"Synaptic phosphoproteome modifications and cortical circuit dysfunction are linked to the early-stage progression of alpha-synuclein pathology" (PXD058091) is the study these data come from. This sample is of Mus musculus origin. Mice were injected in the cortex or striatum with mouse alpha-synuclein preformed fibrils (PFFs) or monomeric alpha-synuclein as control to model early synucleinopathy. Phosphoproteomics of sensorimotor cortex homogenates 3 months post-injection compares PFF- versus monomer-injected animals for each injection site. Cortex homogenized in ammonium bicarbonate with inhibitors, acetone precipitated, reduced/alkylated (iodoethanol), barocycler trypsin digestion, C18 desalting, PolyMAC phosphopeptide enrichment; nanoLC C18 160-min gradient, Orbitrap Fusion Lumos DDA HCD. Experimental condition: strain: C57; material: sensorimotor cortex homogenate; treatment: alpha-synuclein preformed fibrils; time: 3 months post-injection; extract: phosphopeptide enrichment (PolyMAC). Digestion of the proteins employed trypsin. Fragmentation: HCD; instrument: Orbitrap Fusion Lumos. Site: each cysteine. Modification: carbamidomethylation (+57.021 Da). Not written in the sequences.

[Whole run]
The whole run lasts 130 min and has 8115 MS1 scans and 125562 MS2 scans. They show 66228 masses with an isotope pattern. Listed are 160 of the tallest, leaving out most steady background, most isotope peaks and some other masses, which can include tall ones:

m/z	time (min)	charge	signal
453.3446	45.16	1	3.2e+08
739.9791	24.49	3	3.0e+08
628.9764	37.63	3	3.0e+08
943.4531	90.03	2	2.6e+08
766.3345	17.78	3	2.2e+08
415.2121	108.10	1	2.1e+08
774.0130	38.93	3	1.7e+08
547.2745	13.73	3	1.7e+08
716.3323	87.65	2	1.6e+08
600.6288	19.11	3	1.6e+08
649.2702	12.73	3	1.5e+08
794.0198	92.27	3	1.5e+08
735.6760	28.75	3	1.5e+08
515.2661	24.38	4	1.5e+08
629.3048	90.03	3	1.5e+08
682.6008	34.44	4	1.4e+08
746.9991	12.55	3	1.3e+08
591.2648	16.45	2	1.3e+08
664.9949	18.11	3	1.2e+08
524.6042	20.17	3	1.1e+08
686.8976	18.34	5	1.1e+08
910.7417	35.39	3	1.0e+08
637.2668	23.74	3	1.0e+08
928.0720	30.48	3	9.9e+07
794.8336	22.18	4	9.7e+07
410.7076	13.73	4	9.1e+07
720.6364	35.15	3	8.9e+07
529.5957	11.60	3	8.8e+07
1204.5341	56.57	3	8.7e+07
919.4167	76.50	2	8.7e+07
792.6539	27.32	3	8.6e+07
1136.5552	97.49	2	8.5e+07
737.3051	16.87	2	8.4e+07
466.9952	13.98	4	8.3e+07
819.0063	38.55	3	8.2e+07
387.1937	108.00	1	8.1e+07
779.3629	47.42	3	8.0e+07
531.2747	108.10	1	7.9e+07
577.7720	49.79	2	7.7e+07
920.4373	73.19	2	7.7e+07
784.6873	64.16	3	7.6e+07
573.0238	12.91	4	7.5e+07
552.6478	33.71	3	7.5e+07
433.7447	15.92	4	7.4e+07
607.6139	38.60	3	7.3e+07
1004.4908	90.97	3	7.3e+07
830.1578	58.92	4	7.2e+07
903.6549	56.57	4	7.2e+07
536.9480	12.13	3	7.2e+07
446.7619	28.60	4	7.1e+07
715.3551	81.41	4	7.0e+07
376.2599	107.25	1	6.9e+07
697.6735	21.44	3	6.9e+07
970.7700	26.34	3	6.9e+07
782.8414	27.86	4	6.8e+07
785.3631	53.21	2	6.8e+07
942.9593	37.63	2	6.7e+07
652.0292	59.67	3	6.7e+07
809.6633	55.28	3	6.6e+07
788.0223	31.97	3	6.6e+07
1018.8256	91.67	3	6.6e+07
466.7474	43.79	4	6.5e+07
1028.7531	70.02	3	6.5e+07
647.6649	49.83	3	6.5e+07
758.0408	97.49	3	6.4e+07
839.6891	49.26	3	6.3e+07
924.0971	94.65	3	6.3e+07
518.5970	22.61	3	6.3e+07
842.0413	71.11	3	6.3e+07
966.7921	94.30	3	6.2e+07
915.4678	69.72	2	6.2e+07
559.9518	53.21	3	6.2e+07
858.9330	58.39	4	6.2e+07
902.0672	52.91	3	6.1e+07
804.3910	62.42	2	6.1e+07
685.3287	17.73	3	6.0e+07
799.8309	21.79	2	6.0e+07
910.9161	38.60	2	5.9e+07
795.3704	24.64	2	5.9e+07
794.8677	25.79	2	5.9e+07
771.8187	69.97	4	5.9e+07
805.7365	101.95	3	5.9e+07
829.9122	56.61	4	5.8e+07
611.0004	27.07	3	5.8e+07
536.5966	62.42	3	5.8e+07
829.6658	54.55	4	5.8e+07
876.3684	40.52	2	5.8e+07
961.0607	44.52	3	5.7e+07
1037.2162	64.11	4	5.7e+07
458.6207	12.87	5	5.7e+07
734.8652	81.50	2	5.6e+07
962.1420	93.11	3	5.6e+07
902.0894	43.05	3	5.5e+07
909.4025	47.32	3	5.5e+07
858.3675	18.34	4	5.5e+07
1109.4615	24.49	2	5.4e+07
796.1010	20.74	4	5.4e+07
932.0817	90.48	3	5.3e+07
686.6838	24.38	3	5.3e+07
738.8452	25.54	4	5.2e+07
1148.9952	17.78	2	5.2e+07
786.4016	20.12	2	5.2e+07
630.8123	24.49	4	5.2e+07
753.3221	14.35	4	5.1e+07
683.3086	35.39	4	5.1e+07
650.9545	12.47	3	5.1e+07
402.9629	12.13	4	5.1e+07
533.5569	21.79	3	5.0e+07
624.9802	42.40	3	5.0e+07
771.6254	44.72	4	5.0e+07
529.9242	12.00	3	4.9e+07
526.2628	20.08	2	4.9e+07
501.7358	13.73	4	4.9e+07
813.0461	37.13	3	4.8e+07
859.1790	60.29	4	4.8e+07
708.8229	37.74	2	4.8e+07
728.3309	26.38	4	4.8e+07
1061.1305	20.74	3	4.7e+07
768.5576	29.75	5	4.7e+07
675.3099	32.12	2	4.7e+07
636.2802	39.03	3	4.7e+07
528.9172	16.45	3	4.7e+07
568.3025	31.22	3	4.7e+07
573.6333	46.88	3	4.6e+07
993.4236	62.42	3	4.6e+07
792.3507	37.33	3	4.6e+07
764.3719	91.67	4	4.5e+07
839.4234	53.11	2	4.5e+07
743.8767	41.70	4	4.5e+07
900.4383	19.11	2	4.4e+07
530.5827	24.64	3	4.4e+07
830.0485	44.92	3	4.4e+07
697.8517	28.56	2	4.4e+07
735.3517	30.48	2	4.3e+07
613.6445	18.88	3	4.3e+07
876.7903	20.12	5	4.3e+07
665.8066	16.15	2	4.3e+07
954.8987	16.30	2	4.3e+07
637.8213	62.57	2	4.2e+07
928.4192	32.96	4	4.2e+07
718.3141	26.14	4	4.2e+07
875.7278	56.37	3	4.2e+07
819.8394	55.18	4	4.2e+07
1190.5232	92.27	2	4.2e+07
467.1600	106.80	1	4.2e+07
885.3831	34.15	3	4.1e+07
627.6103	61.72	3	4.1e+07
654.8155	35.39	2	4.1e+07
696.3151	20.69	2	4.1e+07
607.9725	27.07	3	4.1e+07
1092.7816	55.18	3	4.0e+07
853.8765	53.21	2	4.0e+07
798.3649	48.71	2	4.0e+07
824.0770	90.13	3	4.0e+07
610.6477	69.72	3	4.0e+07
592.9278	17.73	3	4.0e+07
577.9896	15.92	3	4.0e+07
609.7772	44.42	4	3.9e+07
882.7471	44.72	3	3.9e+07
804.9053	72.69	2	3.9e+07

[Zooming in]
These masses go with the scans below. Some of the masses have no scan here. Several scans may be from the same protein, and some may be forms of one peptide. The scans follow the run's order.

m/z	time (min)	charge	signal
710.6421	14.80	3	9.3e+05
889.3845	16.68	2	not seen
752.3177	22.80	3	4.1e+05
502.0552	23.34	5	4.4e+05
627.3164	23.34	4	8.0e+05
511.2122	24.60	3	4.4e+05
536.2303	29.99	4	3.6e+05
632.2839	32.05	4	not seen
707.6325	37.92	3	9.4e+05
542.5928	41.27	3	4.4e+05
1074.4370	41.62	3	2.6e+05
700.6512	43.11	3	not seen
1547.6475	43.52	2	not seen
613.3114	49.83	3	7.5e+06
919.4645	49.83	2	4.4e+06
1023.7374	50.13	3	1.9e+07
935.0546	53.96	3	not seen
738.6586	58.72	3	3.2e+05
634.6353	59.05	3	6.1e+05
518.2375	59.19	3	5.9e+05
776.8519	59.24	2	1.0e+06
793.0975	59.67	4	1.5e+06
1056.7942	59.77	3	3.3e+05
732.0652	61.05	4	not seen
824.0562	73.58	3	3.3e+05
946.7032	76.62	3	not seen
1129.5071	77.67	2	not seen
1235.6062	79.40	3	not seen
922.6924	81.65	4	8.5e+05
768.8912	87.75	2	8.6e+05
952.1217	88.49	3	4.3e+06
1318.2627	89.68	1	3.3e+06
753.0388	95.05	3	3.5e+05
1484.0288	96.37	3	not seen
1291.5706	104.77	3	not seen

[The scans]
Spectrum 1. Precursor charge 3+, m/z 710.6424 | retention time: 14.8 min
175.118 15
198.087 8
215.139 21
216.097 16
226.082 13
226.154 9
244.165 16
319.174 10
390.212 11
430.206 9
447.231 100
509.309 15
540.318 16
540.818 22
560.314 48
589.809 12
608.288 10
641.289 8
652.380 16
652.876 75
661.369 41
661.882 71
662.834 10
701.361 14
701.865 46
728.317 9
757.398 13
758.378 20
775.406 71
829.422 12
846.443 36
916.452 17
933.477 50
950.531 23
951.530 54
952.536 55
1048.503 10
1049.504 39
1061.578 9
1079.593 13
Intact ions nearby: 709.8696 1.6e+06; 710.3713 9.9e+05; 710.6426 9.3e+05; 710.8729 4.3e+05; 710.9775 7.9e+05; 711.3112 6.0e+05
Assignments:
175.118 → y1 +R
319.174 → y3 +GS
390.212 → y4 +A
447.231 → y5 +G
560.314 → y6 +I
661.369 → y7 +T
775.406 → y8 +N
846.443 → y9 +A
933.477 → y10 +S
430.206 → y5-NH3
757.398 → y8-H2O
758.378 → y8-NH3
829.422 → y9-NH3
916.452 → y10-NH3
198.087 → internal SQ-H2O
215.139 → internal TI
216.097 → internal SQ
641.289 → internal PDKNEG
Proposed peptide: SSS[+79.9663]PDKNEGSQSANTIGAGSR (confidence 0.55); else SS[+79.9663]SPDKNEGSQSANTIGAGSR (confidence 0.15); else S[+79.9663]SSPDKNEGSQSANTIGAGSR (confidence 0.10); else SSSPDKNEGS[+79.9663]QSANTIGAGSR (confidence 0.05)
The fragments leave the site open.

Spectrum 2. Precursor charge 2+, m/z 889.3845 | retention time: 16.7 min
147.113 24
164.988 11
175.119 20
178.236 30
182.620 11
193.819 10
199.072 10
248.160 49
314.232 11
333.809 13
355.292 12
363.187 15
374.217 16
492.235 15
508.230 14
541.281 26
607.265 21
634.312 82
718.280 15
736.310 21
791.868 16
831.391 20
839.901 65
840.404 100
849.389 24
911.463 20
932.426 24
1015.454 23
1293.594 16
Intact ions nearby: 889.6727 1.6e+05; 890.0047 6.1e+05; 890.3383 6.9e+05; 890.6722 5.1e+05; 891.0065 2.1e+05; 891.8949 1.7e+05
Assignments: no assignments
Proposed peptide: unknown

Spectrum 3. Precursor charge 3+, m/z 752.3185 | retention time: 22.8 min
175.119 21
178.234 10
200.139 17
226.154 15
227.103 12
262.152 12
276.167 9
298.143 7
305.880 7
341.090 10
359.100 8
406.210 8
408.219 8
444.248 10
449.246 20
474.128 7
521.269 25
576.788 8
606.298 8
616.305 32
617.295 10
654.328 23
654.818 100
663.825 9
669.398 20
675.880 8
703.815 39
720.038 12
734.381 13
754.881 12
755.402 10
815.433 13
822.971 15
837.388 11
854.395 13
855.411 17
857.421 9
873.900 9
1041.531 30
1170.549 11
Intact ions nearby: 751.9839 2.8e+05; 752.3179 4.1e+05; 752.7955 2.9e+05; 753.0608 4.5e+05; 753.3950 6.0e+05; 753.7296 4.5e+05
Assignments:
175.119 → y1 +R
262.152 → y2 +S
616.305 → y5 +PQE
815.433 → y7 +AK
408.219 → y7++
1041.531 → y9 +PE
521.269 → y9++
754.881 → y14++
576.788 → y10-H2O++
359.100 → b3-H2O
474.128 → b4-H2O
Proposed peptide: ESCDSS[+79.9663]PGLAEPEAKPQESR isolated at M+1 (confidence 0.65); else ES[+79.9663]CDSSPGLAEPEAKPQESR isolated at M+1 (confidence 0.15); else ESCDS[+79.9663]SPGLAEPEAKPQESR isolated at M+1 (confidence 0.10)
The fragments leave the site open.

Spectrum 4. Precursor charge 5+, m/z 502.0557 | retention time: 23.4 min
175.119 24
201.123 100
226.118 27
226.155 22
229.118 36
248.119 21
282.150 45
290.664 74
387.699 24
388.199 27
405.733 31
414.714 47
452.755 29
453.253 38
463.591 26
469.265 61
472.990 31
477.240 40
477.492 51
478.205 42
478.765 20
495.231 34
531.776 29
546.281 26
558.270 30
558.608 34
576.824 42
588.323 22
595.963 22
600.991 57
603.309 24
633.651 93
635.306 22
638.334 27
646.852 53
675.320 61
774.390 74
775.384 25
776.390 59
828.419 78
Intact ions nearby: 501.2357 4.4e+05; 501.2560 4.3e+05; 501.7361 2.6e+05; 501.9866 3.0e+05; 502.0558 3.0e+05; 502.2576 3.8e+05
Assignments:
175.119 → y1 +R
546.281 → y4 +ELE
603.309 → y5 +G
828.419 → y7 +PQ
414.714 → y7++
478.765 → y8++ +K
576.824 → y10++ +PV
558.608 → y14+++
633.651 → y16+++ +PQ
495.231 → b4
248.119 → b4++
226.118 → b2-H2O
478.205 → b4-NH3
Proposed peptide: KDHNIPQES[+79.9663]PKPVKPQGELER (confidence 0.90)

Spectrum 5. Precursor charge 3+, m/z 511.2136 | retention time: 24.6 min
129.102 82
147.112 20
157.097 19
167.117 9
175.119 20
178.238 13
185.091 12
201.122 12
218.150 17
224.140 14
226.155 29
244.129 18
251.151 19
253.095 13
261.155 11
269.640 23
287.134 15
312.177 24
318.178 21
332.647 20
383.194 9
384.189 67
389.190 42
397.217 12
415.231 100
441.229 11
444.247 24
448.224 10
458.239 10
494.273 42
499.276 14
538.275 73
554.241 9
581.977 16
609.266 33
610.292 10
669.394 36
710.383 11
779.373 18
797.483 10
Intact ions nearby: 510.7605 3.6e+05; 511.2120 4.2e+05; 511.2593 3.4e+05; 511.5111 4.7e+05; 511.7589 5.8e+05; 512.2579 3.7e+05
Assignments:
175.119 → y1 +R
312.177 → y2 +H
441.229 → y3 +E
538.275 → y4 +P
269.640 → y4++
251.151 → b2 +LH
554.241 → b5 +DMG
Proposed peptide: LHDMGCS[+79.9663]LPEHR (confidence 0.99)

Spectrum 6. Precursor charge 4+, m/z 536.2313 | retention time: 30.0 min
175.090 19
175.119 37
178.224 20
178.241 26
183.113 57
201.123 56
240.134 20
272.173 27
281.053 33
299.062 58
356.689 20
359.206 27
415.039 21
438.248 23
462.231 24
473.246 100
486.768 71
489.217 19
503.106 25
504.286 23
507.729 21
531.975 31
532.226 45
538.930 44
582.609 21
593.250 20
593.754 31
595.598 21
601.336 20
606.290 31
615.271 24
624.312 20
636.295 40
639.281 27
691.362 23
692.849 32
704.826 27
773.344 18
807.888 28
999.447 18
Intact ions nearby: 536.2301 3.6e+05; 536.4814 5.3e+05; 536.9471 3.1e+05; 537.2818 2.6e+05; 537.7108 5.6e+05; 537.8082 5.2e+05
Assignments:
175.119 → y1 +R
272.173 → y2 +P
359.206 → y3 +S
473.246 → y4 +N
601.336 → y5 +K
489.217 → b4
773.344 → b6 +FH
356.689 → y6-H2O++
636.295 → y11-H3PO4++
704.826 → y12-H3PO4++
593.250 → b10-H3PO4++
531.975 → precursor-NH3++++
532.226 → precursor-NH3++++ M+1
Proposed peptide: KMNDFHIS[+79.9663]DDEEKNSPR (confidence 0.99)

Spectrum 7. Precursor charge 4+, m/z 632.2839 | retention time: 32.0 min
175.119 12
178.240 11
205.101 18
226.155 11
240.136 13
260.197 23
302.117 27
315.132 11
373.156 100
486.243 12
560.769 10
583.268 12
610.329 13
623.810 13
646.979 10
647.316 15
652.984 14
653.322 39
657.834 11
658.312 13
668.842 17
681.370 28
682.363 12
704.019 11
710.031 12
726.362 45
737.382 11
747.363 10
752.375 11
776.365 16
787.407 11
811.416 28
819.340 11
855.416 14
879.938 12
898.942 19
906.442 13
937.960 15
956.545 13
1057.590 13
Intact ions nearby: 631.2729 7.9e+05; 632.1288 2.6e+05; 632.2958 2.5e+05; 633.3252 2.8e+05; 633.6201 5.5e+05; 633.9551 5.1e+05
Assignments:
175.119 → y1 +R
681.370 → y6
956.545 → y8 +FK
668.842 → y12++
726.362 → y13++ +D
811.416 → y15++ +GL
Proposed peptide: S[+79.9663]TSSGETSSGLDADGHFKPSPQPR isolated at M+1 (confidence 0.15); else STSS[+79.9663]GETSSGLDADGHFKPSPQPR isolated at M+1 (confidence 0.15); else STS[+79.9663]SGETSSGLDADGHFKPSPQPR isolated at M+1 (confidence 0.10); else ST[+79.9663]SSGETSSGLDADGHFKPSPQPR isolated at M+1 (confidence 0.10); else something else (confidence 0.50)
The fragments leave the site open.

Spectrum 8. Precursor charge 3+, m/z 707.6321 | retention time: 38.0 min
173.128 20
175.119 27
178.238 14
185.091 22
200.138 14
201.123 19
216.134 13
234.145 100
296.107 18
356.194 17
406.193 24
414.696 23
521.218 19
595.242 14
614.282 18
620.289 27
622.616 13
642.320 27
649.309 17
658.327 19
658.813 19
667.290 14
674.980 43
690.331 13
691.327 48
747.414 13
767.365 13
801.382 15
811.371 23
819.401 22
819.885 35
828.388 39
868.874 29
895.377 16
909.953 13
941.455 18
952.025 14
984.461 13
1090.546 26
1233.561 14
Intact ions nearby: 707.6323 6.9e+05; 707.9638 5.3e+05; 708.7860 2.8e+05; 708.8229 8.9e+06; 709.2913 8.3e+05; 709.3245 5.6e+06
Assignments:
234.145 → y2 +SK
406.193 → y4 +GD
521.218 → y5 +D
620.289 → y6 +V
691.327 → y7 +A
828.388 → y8 +H
414.696 → y8++
216.134 → y2-H2O
868.874 → y16-H3PO4++
356.194 → b4-H3PO4
614.282 → b6-H3PO4
895.377 → b17-H3PO4++
674.980 → precursor-H3PO4+++
173.128 → internal SL-CO
200.138 → internal AK
201.123 → internal SL
Proposed peptide: SAKS[+79.9663]EES[+79.9663]LTSLHAVDGDSK (confidence 0.25); else SAKS[+79.9663]EESLT[+79.9663]SLHAVDGDSK (confidence 0.25); else SAKS[+79.9663]EESLTS[+79.9663]LHAVDGDSK (confidence 0.20); else SAKSEES[+79.9663]LT[+79.9663]SLHAVDGDSK (confidence 0.05); else something else (confidence 0.25)
The fragments leave the site open.

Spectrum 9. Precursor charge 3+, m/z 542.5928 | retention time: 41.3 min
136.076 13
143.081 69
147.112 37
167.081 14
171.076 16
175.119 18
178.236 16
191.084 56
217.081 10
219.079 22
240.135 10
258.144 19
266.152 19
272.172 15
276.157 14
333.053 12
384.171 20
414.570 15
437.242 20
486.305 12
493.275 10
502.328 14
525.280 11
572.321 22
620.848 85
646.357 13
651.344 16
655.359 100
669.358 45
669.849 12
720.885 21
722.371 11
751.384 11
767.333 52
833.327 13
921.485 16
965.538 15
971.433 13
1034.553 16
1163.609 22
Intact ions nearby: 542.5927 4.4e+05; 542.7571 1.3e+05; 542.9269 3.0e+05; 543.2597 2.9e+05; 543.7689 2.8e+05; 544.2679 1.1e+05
Assignments:
147.112 → y1 +K
276.157 → y2 +E
502.328 → y4 +LL
572.321 → y9++
620.848 → y10++ +P
219.079 → b2 +SM
258.144 → y2-H2O
655.359 → y11-H3PO4++
720.885 → y12-H3PO4++
191.084 → a2
Proposed peptide: SMS[+79.9663]PVERQELLEK (confidence 0.99)

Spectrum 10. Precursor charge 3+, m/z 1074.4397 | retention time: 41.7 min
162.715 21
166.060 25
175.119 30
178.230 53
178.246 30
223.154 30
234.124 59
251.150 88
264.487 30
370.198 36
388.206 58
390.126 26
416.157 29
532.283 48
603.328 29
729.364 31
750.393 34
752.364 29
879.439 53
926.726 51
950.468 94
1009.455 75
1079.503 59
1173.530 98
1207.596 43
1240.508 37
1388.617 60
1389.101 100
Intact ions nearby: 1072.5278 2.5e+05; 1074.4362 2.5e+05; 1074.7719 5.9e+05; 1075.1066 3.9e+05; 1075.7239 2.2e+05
Assignments:
175.119 → y1 +R
532.283 → y4 +PYP
603.328 → y5 +A
750.393 → y6 +F
879.439 → y7 +E
950.468 → y8 +A
1079.503 → y9 +E
1207.596 → y10 +K
251.150 → b2 +LH
388.206 → b3 +H
752.364 → y13-NH3++
370.198 → b3-H2O
223.154 → a2
416.157 → internal HYD
Proposed peptide: LHHYDERS[+79.9663]DGES[+79.9663]DSPEKEAEFAPYPR (confidence 0.30); else LHHYDERS[+79.9663]DGESDS[+79.9663]PEKEAEFAPYPR (confidence 0.30); else LHHYDERSDGES[+79.9663]DS[+79.9663]PEKEAEFAPYPR (confidence 0.25); else something else (confidence 0.15)
The fragments leave the site open.

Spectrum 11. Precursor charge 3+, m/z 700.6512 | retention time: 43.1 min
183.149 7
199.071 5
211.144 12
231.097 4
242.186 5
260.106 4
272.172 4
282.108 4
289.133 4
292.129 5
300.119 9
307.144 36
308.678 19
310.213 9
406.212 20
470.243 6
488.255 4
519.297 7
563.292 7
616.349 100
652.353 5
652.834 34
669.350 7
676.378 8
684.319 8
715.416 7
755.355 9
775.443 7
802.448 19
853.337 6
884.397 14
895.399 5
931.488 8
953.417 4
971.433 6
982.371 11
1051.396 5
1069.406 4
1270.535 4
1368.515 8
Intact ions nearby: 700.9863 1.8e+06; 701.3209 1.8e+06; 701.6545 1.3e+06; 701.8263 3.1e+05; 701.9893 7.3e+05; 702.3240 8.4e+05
Assignments:
684.319 → b6
755.355 → b7 +A
971.433 → b9 +SE
931.488 → y8-NH3
953.417 → b9-H2O
Proposed peptide: RM[+15.9949]TAAHASET[+79.9663]TVGNM[+15.9949]VRR (confidence 0.30); else RM[+15.9949]TAAHASETT[+79.9663]VGNM[+15.9949]VRR (confidence 0.15); else RM[+15.9949]TAAHAS[+79.9663]ETTVGNM[+15.9949]VRR (confidence 0.15); else something else (confidence 0.40)
The fragments leave the site open.

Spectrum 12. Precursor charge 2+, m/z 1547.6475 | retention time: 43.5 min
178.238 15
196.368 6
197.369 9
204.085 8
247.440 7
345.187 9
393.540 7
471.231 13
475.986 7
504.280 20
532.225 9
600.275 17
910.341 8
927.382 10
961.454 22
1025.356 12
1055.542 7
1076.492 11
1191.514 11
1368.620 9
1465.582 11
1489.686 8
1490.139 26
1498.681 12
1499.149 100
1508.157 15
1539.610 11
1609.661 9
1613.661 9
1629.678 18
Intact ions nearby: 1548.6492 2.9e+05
Assignments:
504.280 → y4
961.454 → y8
1076.492 → y9 +D
1191.514 → y10 +D
1629.678 → y14
345.187 → b3 +TSR
910.341 → b8
1025.356 → b9 +D
1465.582 → b13
471.231 → b5-H3PO4
600.275 → b6-H3PO4
927.382 → b9-H3PO4
1498.681 → precursor-H3PO4++
Proposed peptide: TSRGS[+79.9663]EPDDAQLQPPEDDDVNEDTVER (confidence 0.65); else TS[+79.9663]RGSEPDDAQLQPPEDDDVNEDTVER (confidence 0.20); else T[+79.9663]SRGSEPDDAQLQPPEDDDVNEDTVER (confidence 0.05)
The fragments leave the site open.

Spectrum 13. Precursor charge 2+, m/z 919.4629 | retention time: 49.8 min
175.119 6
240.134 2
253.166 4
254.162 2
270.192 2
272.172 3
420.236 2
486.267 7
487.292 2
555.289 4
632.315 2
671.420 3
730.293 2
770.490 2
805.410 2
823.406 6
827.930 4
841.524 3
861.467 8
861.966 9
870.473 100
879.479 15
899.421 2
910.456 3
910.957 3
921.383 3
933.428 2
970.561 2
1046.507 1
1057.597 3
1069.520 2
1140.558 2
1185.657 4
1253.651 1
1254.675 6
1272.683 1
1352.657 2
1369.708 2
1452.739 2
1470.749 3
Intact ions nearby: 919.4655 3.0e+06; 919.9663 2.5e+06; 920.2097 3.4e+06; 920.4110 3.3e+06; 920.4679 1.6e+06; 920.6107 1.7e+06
Assignments:
175.119 → y1 +R
487.292 → y4 +QAI
671.420 → y6 +AI
770.490 → y7 +V
841.524 → y8 +A
970.561 → y9 +E
1057.597 → y10 +S
1185.657 → y11 +Q
1352.657 → y12 +S[+79.9663]
270.192 → b2 +LR
486.267 → b4 +TD
1254.675 → y12-H3PO4
1369.708 → y13-H3PO4
1470.749 → y14-H3PO4
253.166 → b2-NH3
555.289 → b5-H3PO4
899.421 → b8-H3PO4
1069.520 → b10-H3PO4
1140.558 → b11-H3PO4
1253.651 → b12-H3PO4
1452.739 → b14-H3PO4
823.406 → b15-H2O++
870.473 → precursor-H3PO4++
910.456 → precursor-H2O++
910.957 → precursor-NH3++
Proposed peptide: LRTDS[+79.9663]QSEAVAIQAIR (confidence 0.99)

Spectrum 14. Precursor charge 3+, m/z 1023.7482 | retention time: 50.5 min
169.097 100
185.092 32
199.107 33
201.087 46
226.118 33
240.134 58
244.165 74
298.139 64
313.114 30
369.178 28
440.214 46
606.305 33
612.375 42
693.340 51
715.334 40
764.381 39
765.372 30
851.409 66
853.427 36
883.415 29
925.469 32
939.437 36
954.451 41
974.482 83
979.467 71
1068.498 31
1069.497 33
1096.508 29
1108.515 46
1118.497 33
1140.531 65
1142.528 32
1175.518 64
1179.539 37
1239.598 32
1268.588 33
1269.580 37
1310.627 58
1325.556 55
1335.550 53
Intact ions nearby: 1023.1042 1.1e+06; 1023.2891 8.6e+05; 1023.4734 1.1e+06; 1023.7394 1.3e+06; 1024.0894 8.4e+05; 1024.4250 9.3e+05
Assignments:
1118.497 → y9
1175.518 → y10 +G
1335.550 → y11 +C
169.097 → b3-H2O++
226.118 → b4-H2O++
1325.556 → b12-H3PO4
Proposed peptide: KPENPS[+79.9663]ESDTEEPTICGPTQDDFHMK (confidence 0.25); else KPENPSES[+79.9663]DTEEPTICGPTQDDFHMK (confidence 0.20); else KPENPSESDT[+79.9663]EEPTICGPTQDDFHMK (confidence 0.10); else something else (confidence 0.45)
The fragments leave the site open.

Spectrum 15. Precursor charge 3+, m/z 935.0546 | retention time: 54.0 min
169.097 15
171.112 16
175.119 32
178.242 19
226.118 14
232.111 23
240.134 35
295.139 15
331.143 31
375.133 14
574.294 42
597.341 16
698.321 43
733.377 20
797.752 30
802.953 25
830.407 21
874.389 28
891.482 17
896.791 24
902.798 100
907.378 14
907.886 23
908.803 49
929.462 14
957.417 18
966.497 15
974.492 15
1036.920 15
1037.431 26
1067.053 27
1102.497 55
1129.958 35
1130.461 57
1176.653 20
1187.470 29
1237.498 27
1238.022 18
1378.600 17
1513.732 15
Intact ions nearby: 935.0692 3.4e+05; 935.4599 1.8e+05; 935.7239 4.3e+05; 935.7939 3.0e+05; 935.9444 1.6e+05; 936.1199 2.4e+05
Assignments:
175.119 → y1 +R
733.377 → y5
698.321 → y11++
907.378 → y14++ +CEE
1036.920 → y16++ +CV
1129.958 → y18++ +GE
1187.470 → y19++ +D
171.112 → b2 +GL
331.143 → b3 +C
1378.600 → y11-NH3
375.133 → internal CVD
907.886 → y14++ M+1
1130.461 → y18++ M+1
Proposed peptide: GLCVDGECVCEEPYTGEDCRELR (confidence 0.90)

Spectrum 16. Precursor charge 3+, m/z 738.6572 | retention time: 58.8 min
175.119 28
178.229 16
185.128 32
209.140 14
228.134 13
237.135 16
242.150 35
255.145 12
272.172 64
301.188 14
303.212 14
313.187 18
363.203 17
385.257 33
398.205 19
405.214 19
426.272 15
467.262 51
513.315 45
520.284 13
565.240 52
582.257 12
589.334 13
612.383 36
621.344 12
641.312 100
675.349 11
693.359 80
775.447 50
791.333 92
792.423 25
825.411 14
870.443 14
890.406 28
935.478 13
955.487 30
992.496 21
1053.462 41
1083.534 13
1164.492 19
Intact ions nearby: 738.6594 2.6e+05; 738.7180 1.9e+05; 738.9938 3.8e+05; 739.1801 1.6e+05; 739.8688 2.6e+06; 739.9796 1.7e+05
Assignments:
175.119 → y1 +R
272.172 → y2 +P
385.257 → y3 +L
513.315 → y4 +Q
612.383 → y5 +V
775.447 → y6 +Y
935.478 → y7 +C
992.496 → y8 +G
237.135 → b2 +HV
825.411 → b8
255.145 → y2-NH3
520.284 → b5-H2O
209.140 → a2
Proposed peptide: HVTSLTGEDS[+79.9663]DGCYVQLPR (confidence 0.85); else HVTS[+79.9663]LTGEDSDGCYVQLPR (confidence 0.05)
The fragments leave the site open.

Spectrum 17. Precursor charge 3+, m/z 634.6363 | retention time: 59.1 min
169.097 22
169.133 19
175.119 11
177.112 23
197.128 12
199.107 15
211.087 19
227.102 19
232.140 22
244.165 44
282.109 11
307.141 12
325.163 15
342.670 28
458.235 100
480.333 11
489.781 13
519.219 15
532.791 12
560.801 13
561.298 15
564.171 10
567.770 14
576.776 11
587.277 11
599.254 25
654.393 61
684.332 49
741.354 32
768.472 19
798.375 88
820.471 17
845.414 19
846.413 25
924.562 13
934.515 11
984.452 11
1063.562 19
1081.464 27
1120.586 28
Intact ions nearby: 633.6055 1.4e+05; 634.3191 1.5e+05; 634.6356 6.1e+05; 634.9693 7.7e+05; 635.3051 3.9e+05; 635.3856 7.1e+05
Assignments:
175.119 → y1 +R
232.140 → y2 +G
458.235 → y4 +PE
587.277 → y5 +E
684.332 → y6 +P
342.670 → y6++
741.354 → y7 +G
798.375 → y8 +G
984.452 → y9 +W
480.333 → b4
654.393 → b6 +SS
820.471 → b8-H3PO4
1063.562 → b10-H3PO4
1120.586 → b11-H3PO4
560.801 → b11-H3PO4++
199.107 → internal PE-CO
227.102 → internal PE
561.298 → b11-H3PO4++ M+1
Proposed peptide: RPLLSSPS[+79.9663]WGGPEPEGR (confidence 0.90); else RPLLSS[+79.9663]PSWGGPEPEGR (confidence 0.05)
The fragments leave the site open.

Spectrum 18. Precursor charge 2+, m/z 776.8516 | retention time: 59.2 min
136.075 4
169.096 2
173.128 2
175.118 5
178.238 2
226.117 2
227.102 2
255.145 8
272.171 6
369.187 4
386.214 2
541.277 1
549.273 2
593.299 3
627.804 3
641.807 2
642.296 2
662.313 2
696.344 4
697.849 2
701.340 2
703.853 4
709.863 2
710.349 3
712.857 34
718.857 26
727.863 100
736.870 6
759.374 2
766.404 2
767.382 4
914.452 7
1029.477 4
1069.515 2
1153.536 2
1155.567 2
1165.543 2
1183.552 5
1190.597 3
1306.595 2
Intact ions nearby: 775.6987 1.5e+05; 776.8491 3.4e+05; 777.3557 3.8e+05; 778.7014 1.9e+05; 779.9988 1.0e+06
Assignments:
175.118 → y1 +R
272.171 → y2 +P
386.214 → y3 +N
549.273 → y4 +Y
696.344 → y5 +F
767.382 → y6 +A
914.452 → y7 +F
1029.477 → y8 +D
593.299 → y9++ +R
255.145 → y2-NH3
369.187 → y3-NH3
627.804 → y10-H3PO4++
541.277 → b5-H3PO4
759.374 → b7-H3PO4
1069.515 → b9-H3PO4
1183.552 → b10-H3PO4
173.128 → a2
727.863 → precursor-H3PO4++
136.075 → immonium Y
Proposed peptide: LSS[+79.9663]RDFAFYNPR (confidence 0.90); else LS[+79.9663]SRDFAFYNPR (confidence 0.10)
The fragments leave the site open.

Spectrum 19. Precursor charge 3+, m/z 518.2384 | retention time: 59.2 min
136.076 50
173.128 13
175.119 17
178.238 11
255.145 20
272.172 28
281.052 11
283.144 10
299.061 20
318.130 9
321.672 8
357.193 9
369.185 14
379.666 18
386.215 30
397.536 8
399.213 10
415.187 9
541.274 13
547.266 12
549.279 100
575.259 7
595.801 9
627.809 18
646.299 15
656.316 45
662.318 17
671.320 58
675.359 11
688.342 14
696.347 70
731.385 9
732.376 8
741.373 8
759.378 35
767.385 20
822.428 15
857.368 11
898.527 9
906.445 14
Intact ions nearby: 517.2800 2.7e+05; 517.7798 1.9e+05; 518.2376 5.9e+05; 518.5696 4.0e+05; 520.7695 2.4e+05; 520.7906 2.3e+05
Same neutral mass as scan 18, in a different charge state and at about the same time. Shared peaks include that scan's y1, y2, y3, y4, y5 and y6.
Assignments:
175.119 → y1 +R
272.172 → y2 +P
386.215 → y3 +N
549.279 → y4 +Y
696.347 → y5 +F
767.385 → y6 +A
255.145 → y2-NH3
369.185 → y3-NH3
627.809 → y10-H3PO4++
671.320 → y11-H3PO4++
541.274 → b5-H3PO4
688.342 → b6-H3PO4
759.378 → b7-H3PO4
906.445 → b8-H3PO4
173.128 → a2
136.076 → immonium Y
Proposed peptide: LSS[+79.9663]RDFAFYNPR (confidence 0.95); else LS[+79.9663]SRDFAFYNPR (confidence 0.05)
The fragments leave the site open.

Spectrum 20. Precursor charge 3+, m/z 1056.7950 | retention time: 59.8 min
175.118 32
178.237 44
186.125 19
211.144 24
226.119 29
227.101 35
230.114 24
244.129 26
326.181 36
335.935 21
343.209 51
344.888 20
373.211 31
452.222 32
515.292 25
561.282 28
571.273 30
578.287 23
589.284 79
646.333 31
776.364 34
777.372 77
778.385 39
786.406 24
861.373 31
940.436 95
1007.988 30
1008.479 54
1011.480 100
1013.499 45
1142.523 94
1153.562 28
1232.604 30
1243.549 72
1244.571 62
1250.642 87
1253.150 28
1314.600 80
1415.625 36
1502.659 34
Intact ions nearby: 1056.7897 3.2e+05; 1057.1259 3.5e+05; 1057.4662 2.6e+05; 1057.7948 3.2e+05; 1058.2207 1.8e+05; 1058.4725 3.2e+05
Assignments:
175.118 → y1 +R
343.209 → y3 +PA
515.292 → y5 +AT
646.333 → y6 +M
777.372 → y7 +M
940.436 → y8 +Y
1011.480 → y9 +A
1142.523 → y10 +M
1243.549 → y11 +T
1314.600 → y12 +A
1502.659 → y14 +ST
244.129 → b2 +DK
452.222 → b4 +AH
589.284 → b5 +H
326.181 → y3-NH3
226.119 → b2-H2O
227.101 → b2-NH3
571.273 → b5-H2O
211.144 → internal PL
Proposed peptide: DKAHHPLSGS[+79.9663]PEENSSTATMAYMMATPAR (confidence 0.65); else DKAHHPLS[+79.9663]GSPEENSSTATMAYMMATPAR (confidence 0.15); else DKAHHPLSGSPEENS[+79.9663]STATMAYMMATPAR (confidence 0.10)
The fragments leave the site open.

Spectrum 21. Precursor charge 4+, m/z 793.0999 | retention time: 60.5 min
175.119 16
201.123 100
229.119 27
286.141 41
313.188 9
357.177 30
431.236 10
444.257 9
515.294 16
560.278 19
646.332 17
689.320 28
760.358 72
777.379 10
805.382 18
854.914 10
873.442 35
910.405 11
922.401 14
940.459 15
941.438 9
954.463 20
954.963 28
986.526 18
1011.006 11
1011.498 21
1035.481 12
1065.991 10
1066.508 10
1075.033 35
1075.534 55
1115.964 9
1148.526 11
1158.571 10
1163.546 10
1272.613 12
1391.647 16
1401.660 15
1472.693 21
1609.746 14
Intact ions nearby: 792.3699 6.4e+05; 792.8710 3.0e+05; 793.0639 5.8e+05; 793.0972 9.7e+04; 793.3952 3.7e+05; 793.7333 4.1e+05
Assignments:
175.119 → y1 +R
444.257 → y4 +TPA
515.294 → y5 +A
646.332 → y6 +M
777.379 → y7 +M
286.141 → b5-H2O++
Proposed peptide: DKAHHPLSGSPEENSSTATMAY[+79.9663]MMATPAR isolated at M+1 (confidence 0.30); else DKAHHPLSGS[+79.9663]PEENSSTATMAYMMATPAR isolated at M+1 (confidence 0.15); else something else (confidence 0.55)
The fragments leave the site open.

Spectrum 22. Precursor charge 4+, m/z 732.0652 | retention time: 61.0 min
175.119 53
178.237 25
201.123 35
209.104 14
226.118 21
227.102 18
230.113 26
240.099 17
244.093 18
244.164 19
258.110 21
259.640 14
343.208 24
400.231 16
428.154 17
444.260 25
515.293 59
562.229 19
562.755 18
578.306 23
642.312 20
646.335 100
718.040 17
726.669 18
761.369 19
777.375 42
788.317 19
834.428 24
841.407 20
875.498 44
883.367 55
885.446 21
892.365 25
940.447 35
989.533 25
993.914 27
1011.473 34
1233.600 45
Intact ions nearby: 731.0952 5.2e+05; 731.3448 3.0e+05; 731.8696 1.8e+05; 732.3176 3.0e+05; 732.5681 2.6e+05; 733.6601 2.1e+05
Assignments:
175.119 → y1 +R
343.208 → y3 +PA
444.260 → y4 +T
515.293 → y5 +A
646.335 → y6 +M
777.375 → y7 +M
940.447 → y8 +Y
1011.473 → y9 +A
209.104 → b2 +AH
892.365 → b17++
562.755 → b11-H3PO4++
883.367 → b17-H2O++
201.123 → internal LS
227.102 → internal PE
244.093 → internal EN
Proposed peptide: AHHPLSGS[+79.9663]PEENSSTATMAYMMATPAR (confidence 0.65); else AHHPLS[+79.9663]GSPEENSSTATMAYMMATPAR (confidence 0.15); else something else (confidence 0.20)
The fragments leave the site open.

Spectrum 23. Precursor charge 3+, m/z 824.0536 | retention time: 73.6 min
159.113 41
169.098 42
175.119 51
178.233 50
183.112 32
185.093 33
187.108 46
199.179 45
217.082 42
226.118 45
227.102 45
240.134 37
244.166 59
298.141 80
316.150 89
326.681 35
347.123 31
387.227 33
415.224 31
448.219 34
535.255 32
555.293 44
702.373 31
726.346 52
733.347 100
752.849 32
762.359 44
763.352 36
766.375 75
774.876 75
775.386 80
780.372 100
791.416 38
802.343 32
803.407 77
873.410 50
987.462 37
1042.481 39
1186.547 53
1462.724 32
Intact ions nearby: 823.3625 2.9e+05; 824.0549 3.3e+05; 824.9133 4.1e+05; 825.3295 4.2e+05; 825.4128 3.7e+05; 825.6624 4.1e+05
Assignments:
448.219 → y3 +WDK
535.255 → y4 +S
733.347 → y6 +PT
187.108 → b2 +VS
316.150 → b3 +E
415.224 → b4 +V
873.410 → y8-H3PO4
987.462 → y9-H3PO4
1186.547 → y11-H3PO4
169.098 → b2-H2O
298.141 → b3-H2O
159.113 → a2
Proposed peptide: VSEVIGTVSNTVAQNAS[+79.9663]PTSWDK (confidence 0.90)

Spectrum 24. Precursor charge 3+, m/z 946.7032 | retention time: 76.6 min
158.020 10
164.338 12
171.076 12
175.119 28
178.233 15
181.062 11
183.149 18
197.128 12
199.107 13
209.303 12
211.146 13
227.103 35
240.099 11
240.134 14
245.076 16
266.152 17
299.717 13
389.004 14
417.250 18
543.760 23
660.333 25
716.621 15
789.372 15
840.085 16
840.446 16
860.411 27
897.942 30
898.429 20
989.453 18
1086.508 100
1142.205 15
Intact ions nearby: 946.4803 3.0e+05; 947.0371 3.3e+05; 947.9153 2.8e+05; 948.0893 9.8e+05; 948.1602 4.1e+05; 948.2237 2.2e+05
Assignments:
175.119 → y1 +R
417.250 → y3 +LE
660.333 → y5 +QD
789.372 → y6 +E
860.411 → y7 +A
989.453 → y8 +E
1086.508 → y9 +P
543.760 → y9++
181.062 → b2-H3PO4
199.107 → internal PE-CO
227.103 → internal PE
245.076 → internal ED
Proposed peptide: [-17.0265]-QS[+79.9663]MSSQS[+79.9663]LDKAAEDMPEAEQDLER (confidence 0.20); else [-17.0265]-QS[+79.9663]MS[+79.9663]SQSLDKAAEDMPEAEQDLER (confidence 0.20); else [-17.0265]-QS[+79.9663]MSS[+79.9663]QSLDKAAEDMPEAEQDLER (confidence 0.20); else [-17.0265]-QSMSS[+79.9663]QS[+79.9663]LDKAAEDMPEAEQDLER (confidence 0.10); else something else (confidence 0.30)
The fragments leave the site open.

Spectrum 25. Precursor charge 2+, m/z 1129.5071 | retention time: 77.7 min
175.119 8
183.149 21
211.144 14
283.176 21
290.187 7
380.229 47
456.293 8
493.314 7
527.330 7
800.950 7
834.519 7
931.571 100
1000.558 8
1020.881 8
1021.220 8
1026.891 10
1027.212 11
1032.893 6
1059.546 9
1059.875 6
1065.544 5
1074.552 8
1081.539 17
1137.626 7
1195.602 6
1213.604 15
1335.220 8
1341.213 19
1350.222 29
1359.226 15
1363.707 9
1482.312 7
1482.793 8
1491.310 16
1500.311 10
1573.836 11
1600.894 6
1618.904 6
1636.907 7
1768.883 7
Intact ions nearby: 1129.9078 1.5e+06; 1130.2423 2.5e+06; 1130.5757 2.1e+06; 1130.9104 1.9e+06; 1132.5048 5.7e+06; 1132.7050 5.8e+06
Assignments:
175.119 → y1 +R
1081.539 → b10
1363.707 → b13 +QGP
Proposed peptide: RGALQAPQCVQGPSLS[+79.9663]S[+79.9663]WR (confidence 0.15); else RGALQAPQCVQGPS[+79.9663]LSS[+79.9663]WR (confidence 0.15); else RGALQAPQCVQGPS[+79.9663]LS[+79.9663]SWR (confidence 0.15); else something else (confidence 0.55)
The fragments leave the site open.

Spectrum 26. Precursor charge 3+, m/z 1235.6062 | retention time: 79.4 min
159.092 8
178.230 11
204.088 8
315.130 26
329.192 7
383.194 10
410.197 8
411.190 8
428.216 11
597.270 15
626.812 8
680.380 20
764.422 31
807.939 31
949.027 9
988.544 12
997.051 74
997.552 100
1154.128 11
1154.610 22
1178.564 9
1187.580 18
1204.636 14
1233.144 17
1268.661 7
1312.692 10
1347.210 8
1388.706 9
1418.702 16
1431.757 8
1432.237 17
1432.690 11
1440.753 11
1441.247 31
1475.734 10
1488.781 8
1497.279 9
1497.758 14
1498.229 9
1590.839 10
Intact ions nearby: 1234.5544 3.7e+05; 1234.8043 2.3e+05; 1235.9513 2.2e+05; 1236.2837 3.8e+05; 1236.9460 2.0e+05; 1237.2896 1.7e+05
Assignments:
329.192 → y3 +PGR
680.380 → y14++
764.422 → y16++ +PA
807.939 → y17++ +S
997.051 → y21++
1154.128 → y25++
1204.636 → y26++ +T
1233.144 → y27++ +G
1268.661 → y28++ +A
315.130 → b3 +QDA
428.216 → b4 +L
988.544 → y21-NH3++
1440.753 → y32-H3PO4++
1497.279 → y33-H3PO4++
410.197 → b4-H2O
411.190 → b4-NH3
597.270 → b5-NH3
159.092 → immonium W
997.552 → y21++ M+1
1441.247 → y32-H3PO4++ M+1
Proposed peptide: QDALWIS[+79.9663]TSSAGTGGAEPPALSPAPASPARPVSPAPGR (confidence 0.35); else QDALWISTS[+79.9663]SAGTGGAEPPALSPAPASPARPVSPAPGR (confidence 0.20); else QDALWIST[+79.9663]SSAGTGGAEPPALSPAPASPARPVSPAPGR (confidence 0.20); else QDALWISTSS[+79.9663]AGTGGAEPPALSPAPASPARPVSPAPGR (confidence 0.15)
The fragments leave the site open.

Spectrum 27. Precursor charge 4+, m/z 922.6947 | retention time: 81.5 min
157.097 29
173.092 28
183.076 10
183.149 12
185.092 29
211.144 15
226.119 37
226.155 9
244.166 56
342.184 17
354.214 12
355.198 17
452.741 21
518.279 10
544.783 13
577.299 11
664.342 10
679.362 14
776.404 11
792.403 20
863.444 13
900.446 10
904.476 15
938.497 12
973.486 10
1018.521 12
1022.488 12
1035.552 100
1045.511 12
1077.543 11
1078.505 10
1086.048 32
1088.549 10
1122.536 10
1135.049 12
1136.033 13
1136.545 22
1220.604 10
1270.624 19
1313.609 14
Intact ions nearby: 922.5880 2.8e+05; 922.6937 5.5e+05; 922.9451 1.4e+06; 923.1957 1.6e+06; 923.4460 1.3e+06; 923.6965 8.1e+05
Assignments:
244.166 → y2 +PK
938.497 → y8
1035.552 → y9 +P
518.279 → y9++
1022.488 → y17++
1135.049 → y19++ +PQ
226.155 → y2-H2O
354.214 → y3-H2O
355.198 → y3-NH3
1018.521 → y9-NH3
1313.609 → y11-NH3
792.403 → y14-H3PO4++
973.486 → y17-H3PO4++
1086.048 → y19-H3PO4++
183.076 → b2-H2O
577.299 → b6-H2O
1045.511 → b10-H2O
1270.624 → b12-H2O
173.092 → a2
157.097 → internal PS-CO
183.149 → internal PL-CO
185.092 → internal PS
211.144 → internal PL
226.119 → internal PQ
342.184 → internal PLM
664.342 → internal PPQQNV
679.362 → internal PLMIHS
Proposed peptide: EAPSPLMIHSPQMPQFQSLTHQS[+79.9663]PPQQNVQPK (confidence 0.40); else EAPSPLMIHSPQMPQFQS[+79.9663]LTHQSPPQQNVQPK (confidence 0.10); else EAPSPLMIHSPQMPQFQSLT[+79.9663]HQSPPQQNVQPK (confidence 0.10); else something else (confidence 0.40)
The fragments leave the site open.

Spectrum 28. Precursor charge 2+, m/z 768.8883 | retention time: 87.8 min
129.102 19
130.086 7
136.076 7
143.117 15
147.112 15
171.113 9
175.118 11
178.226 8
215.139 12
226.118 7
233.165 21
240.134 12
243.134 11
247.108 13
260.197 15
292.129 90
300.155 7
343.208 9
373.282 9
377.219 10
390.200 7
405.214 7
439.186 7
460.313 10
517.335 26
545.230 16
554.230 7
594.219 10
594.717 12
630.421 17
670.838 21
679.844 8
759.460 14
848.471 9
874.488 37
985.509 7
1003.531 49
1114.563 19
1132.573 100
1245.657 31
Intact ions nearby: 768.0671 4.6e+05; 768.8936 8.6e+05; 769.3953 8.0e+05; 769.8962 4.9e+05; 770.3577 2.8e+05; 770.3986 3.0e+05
Assignments:
147.112 → y1 +K
260.197 → y2 +L
373.282 → y3 +I
460.313 → y4 +S
517.335 → y5 +G
630.421 → y6 +L
759.460 → y7 +E
874.488 → y8 +D
1003.531 → y9 +E
1132.573 → y10 +E
1245.657 → y11 +I
292.129 → b3 +SGF
405.214 → b4 +I
129.102 → y1-H2O
130.086 → y1-NH3
1114.563 → y10-H2O
377.219 → a4
143.117 → internal LG-CO
171.113 → internal LG
215.139 → internal IE-CO
243.134 → internal IE
300.155 → internal ELG
390.200 → internal FIE
Proposed peptide: SGFIEEDELGSILK (confidence 0.90)

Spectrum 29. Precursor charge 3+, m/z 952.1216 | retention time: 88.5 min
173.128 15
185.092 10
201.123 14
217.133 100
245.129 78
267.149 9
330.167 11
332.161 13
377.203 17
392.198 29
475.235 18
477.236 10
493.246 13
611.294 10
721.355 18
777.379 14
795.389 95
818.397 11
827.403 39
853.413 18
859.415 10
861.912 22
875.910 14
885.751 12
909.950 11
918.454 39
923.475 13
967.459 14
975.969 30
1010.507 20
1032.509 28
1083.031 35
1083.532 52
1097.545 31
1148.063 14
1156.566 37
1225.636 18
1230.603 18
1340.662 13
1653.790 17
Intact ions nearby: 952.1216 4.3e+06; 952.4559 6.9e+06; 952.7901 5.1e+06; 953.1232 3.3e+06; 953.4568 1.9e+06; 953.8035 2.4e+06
Assignments:
377.203 → y3 +TEK
611.294 → y5 +SF
795.389 → y7 +PS
923.475 → y8 +K
1010.507 → y9 +S
1097.545 → y10 +S
1225.636 → y11 +K
1340.662 → y12 +D
1653.790 → y15 +PTD
827.403 → y15++
967.459 → y17++ +LS[+79.9663]
201.123 → b2 +LS
777.379 → y7-H2O
818.397 → y15-H2O++
861.912 → y16-H3PO4++
918.454 → y17-H3PO4++
975.969 → y18-H3PO4++
1032.509 → y19-H3PO4++
1083.031 → y20-H3PO4++
1156.566 → y21-H3PO4++
173.128 → a2
185.092 → internal SP
217.133 → internal PF-CO
245.129 → internal PF
330.167 → internal TLD
332.161 → internal SPF
392.198 → internal PFF
477.236 → internal FTLD
493.246 → internal PFFT
721.355 → internal PFFTLD
1083.532 → y20-H3PO4++ M+1
Proposed peptide: LSPFFTLDLS[+79.9663]PTDDKSSKPSSFTEK (confidence 0.99)

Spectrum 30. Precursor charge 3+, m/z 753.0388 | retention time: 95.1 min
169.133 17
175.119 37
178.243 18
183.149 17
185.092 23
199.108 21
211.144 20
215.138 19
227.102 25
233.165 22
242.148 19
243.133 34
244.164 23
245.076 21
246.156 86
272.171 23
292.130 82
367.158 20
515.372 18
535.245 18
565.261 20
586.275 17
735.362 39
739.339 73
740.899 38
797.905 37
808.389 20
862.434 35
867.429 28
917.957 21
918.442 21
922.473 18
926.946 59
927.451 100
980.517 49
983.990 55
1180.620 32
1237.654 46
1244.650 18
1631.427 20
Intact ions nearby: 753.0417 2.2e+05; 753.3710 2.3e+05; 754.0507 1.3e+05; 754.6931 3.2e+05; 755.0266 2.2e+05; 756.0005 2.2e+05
Compared with scan 28, the neutral mass is about 720.33 Da heavier. The peaks in common include scan 28's b3. Shifted by that mass: that scan's y1 to 867.429 (y8 here), y2 to 980.517 (y9 here), y4 to 1180.620 (y11 here), y5 to 1237.654 (y12 here).
Assignments:
175.119 → y1 +R
246.156 → y2 +A
535.245 → y5 +SSD
739.339 → y7 +GF
867.429 → y8 +K
980.517 → y9 +L
1180.620 → y11 +SI
1237.654 → y12 +G
797.905 → y15++ +DEL
862.434 → y16++ +E
926.946 → y17++ +E
292.130 → b3 +SGF
917.957 → y17-H2O++
918.442 → y17-NH3++
215.138 → internal IE-CO
243.133 → internal IE
245.076 → internal ED
927.451 → y17++ M+1
Proposed peptide: SGFIEEDELGSILKGFSSDAR (confidence 0.99)

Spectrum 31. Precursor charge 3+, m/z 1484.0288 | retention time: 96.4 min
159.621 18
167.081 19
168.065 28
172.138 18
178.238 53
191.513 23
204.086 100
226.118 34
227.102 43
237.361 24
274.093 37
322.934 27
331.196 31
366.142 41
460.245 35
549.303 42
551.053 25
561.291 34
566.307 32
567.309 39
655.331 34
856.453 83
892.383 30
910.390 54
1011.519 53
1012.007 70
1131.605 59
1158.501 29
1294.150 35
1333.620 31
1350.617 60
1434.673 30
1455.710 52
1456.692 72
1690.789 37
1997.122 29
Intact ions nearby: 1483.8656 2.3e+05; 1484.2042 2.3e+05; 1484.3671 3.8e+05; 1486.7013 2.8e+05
Assignments: no assignments
Proposed peptide: not identified

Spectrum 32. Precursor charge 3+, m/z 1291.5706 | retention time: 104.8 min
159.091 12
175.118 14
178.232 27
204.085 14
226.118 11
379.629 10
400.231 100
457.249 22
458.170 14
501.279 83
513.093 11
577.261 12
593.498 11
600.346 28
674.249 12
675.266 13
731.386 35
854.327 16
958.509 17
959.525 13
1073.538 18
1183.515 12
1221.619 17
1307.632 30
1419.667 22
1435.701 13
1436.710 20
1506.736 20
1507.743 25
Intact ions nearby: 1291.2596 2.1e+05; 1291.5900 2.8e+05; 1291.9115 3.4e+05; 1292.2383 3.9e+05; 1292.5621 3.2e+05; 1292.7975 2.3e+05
Assignments:
175.118 → y1 +R
400.231 → y4 +PAG
501.279 → y5 +T
600.346 → y6 +V
731.386 → y7 +M
958.509 → y9 +NL
1073.538 → y10 +D
1307.632 → y12 +SF
1435.701 → y13 +Q
1506.736 → y14 +A
226.118 → internal PAG
458.170 → internal PACE
159.091 → immonium W
1436.710 → y13 M+1
1507.743 → y14 M+1
Proposed peptide: TDIPACEES[+79.9663]PTPTLEEVCAWAQSFDNLMVTPAGR (confidence 0.55); else TDIPACEESPT[+79.9663]PTLEEVCAWAQSFDNLMVTPAGR (confidence 0.20); else T[+79.9663]DIPACEESPTPTLEEVCAWAQSFDNLMVTPAGR (confidence 0.05); else something else (confidence 0.20)
The fragments leave the site open.

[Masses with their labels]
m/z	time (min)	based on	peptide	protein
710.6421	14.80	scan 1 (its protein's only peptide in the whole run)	SSS[+79.9663]PDKNEGSQSANTIGAGSR (site uncertain)	Clasp2 (rests on one peptide)
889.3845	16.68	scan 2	unknown	-
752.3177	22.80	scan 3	ESCDSS[+79.9663]PGLAEPEAKPQESR isolated at M+1 (site uncertain)	Tacc1
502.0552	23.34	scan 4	KDHNIPQES[+79.9663]PKPVKPQGELER	Myh10
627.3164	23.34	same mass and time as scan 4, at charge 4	KDHNIPQES[+79.9663]PKPVKPQGELER	Myh10
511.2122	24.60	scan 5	LHDMGCS[+79.9663]LPEHR	Arhgap32
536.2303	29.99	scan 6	KMNDFHIS[+79.9663]DDEEKNSPR	Map9
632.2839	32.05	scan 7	S[+79.9663]TSSGETSSGLDADGHFKPSPQPR isolated at M+1 (only a guess)	Map9, if the peptide is right
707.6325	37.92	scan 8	SAKS[+79.9663]EES[+79.9663]LTSLHAVDGDSK (only a guess)	Arhgap32, if the peptide is right
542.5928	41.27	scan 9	SMS[+79.9663]PVERQELLEK	Mtus2
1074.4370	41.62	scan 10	LHHYDERS[+79.9663]DGES[+79.9663]DSPEKEAEFAPYPR (site uncertain)	Apba1
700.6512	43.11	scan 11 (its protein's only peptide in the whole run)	RM[+15.9949]TAAHASET[+79.9663]TVGNM[+15.9949]VRR (only a guess)	Eif2b2, if the peptide is right (rests on one peptide)
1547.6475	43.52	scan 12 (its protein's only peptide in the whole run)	TSRGS[+79.9663]EPDDAQLQPPEDDDVNEDTVER (site uncertain)	Rell2 (rests on one peptide)
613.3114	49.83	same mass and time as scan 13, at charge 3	LRTDS[+79.9663]QSEAVAIQAIR	Agap2
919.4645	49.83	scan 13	LRTDS[+79.9663]QSEAVAIQAIR	Agap2
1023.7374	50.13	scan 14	KPENPS[+79.9663]ESDTEEPTICGPTQDDFHMK (only a guess)	Saal1, if the peptide is right
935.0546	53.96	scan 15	GLCVDGECVCEEPYTGEDCRELR	Tnr
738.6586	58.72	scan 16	HVTSLTGEDS[+79.9663]DGCYVQLPR (site uncertain)	Cckbr
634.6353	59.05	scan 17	RPLLSSPS[+79.9663]WGGPEPEGR (site uncertain)	Agap2
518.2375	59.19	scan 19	LSS[+79.9663]RDFAFYNPR (site uncertain)	Arhgap32
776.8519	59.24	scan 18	LSS[+79.9663]RDFAFYNPR (site uncertain)	Arhgap32
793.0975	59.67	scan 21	DKAHHPLSGSPEENSSTATMAY[+79.9663]MMATPAR isolated at M+1 (only a guess)	Arhgap32, if the peptide is right
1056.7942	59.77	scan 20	DKAHHPLSGS[+79.9663]PEENSSTATMAYMMATPAR (site uncertain)	Arhgap32
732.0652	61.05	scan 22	AHHPLSGS[+79.9663]PEENSSTATMAYMMATPAR (site uncertain)	Arhgap32
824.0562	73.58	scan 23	VSEVIGTVSNTVAQNAS[+79.9663]PTSWDK	Arhgap32
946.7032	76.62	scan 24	[-17.0265]-QS[+79.9663]MSSQS[+79.9663]LDKAAEDMPEAEQDLER (only a guess)	Apba1, if the peptide is right
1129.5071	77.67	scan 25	RGALQAPQCVQGPSLS[+79.9663]S[+79.9663]WR (only a guess)	Mtus2, if the peptide is right
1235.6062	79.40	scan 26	QDALWIS[+79.9663]TSSAGTGGAEPPALSPAPASPARPVSPAPGR (site uncertain)	Agap2
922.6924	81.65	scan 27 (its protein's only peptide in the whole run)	EAPSPLMIHSPQMPQFQSLTHQS[+79.9663]PPQQNVQPK (only a guess)	Brd4, if the peptide is right (rests on one peptide)
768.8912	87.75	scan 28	SGFIEEDELGSILK	Pvalb
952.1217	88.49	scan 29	LSPFFTLDLS[+79.9663]PTDDKSSKPSSFTEK	Arhgap32
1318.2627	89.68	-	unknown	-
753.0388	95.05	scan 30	SGFIEEDELGSILKGFSSDAR	Pvalb
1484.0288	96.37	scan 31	unknown	-
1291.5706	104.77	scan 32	TDIPACEES[+79.9663]PTPTLEEVCAWAQSFDNLMVTPAGR (site uncertain)	Rgs20

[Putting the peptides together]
- Scans 5, 18, 19, 20, 22, 23 and 29: 6 peptides of Rho GTPase-activating protein 32 (Arhgap32, Q811P8). These scans cover residues 862-886, 919-941, 1246-1274, 1687-1698 and 1870-1881 of its 2089 residues. Scans 8 and 21 may belong here too.
- Scans 13, 17 and 26: 3 peptides of Arf-GAP with GTPase, ANK repeat and PH domain-containing protein 2 (Agap2, Q3UHD9). These scans cover residues 73-110, 142-158 and 917-932 of its 1186 residues.
- Scans 28 and 30: 2 peptides of Parvalbumin alpha (Pvalb, P32848). These scans cover residues 56-76 of its 110 residues.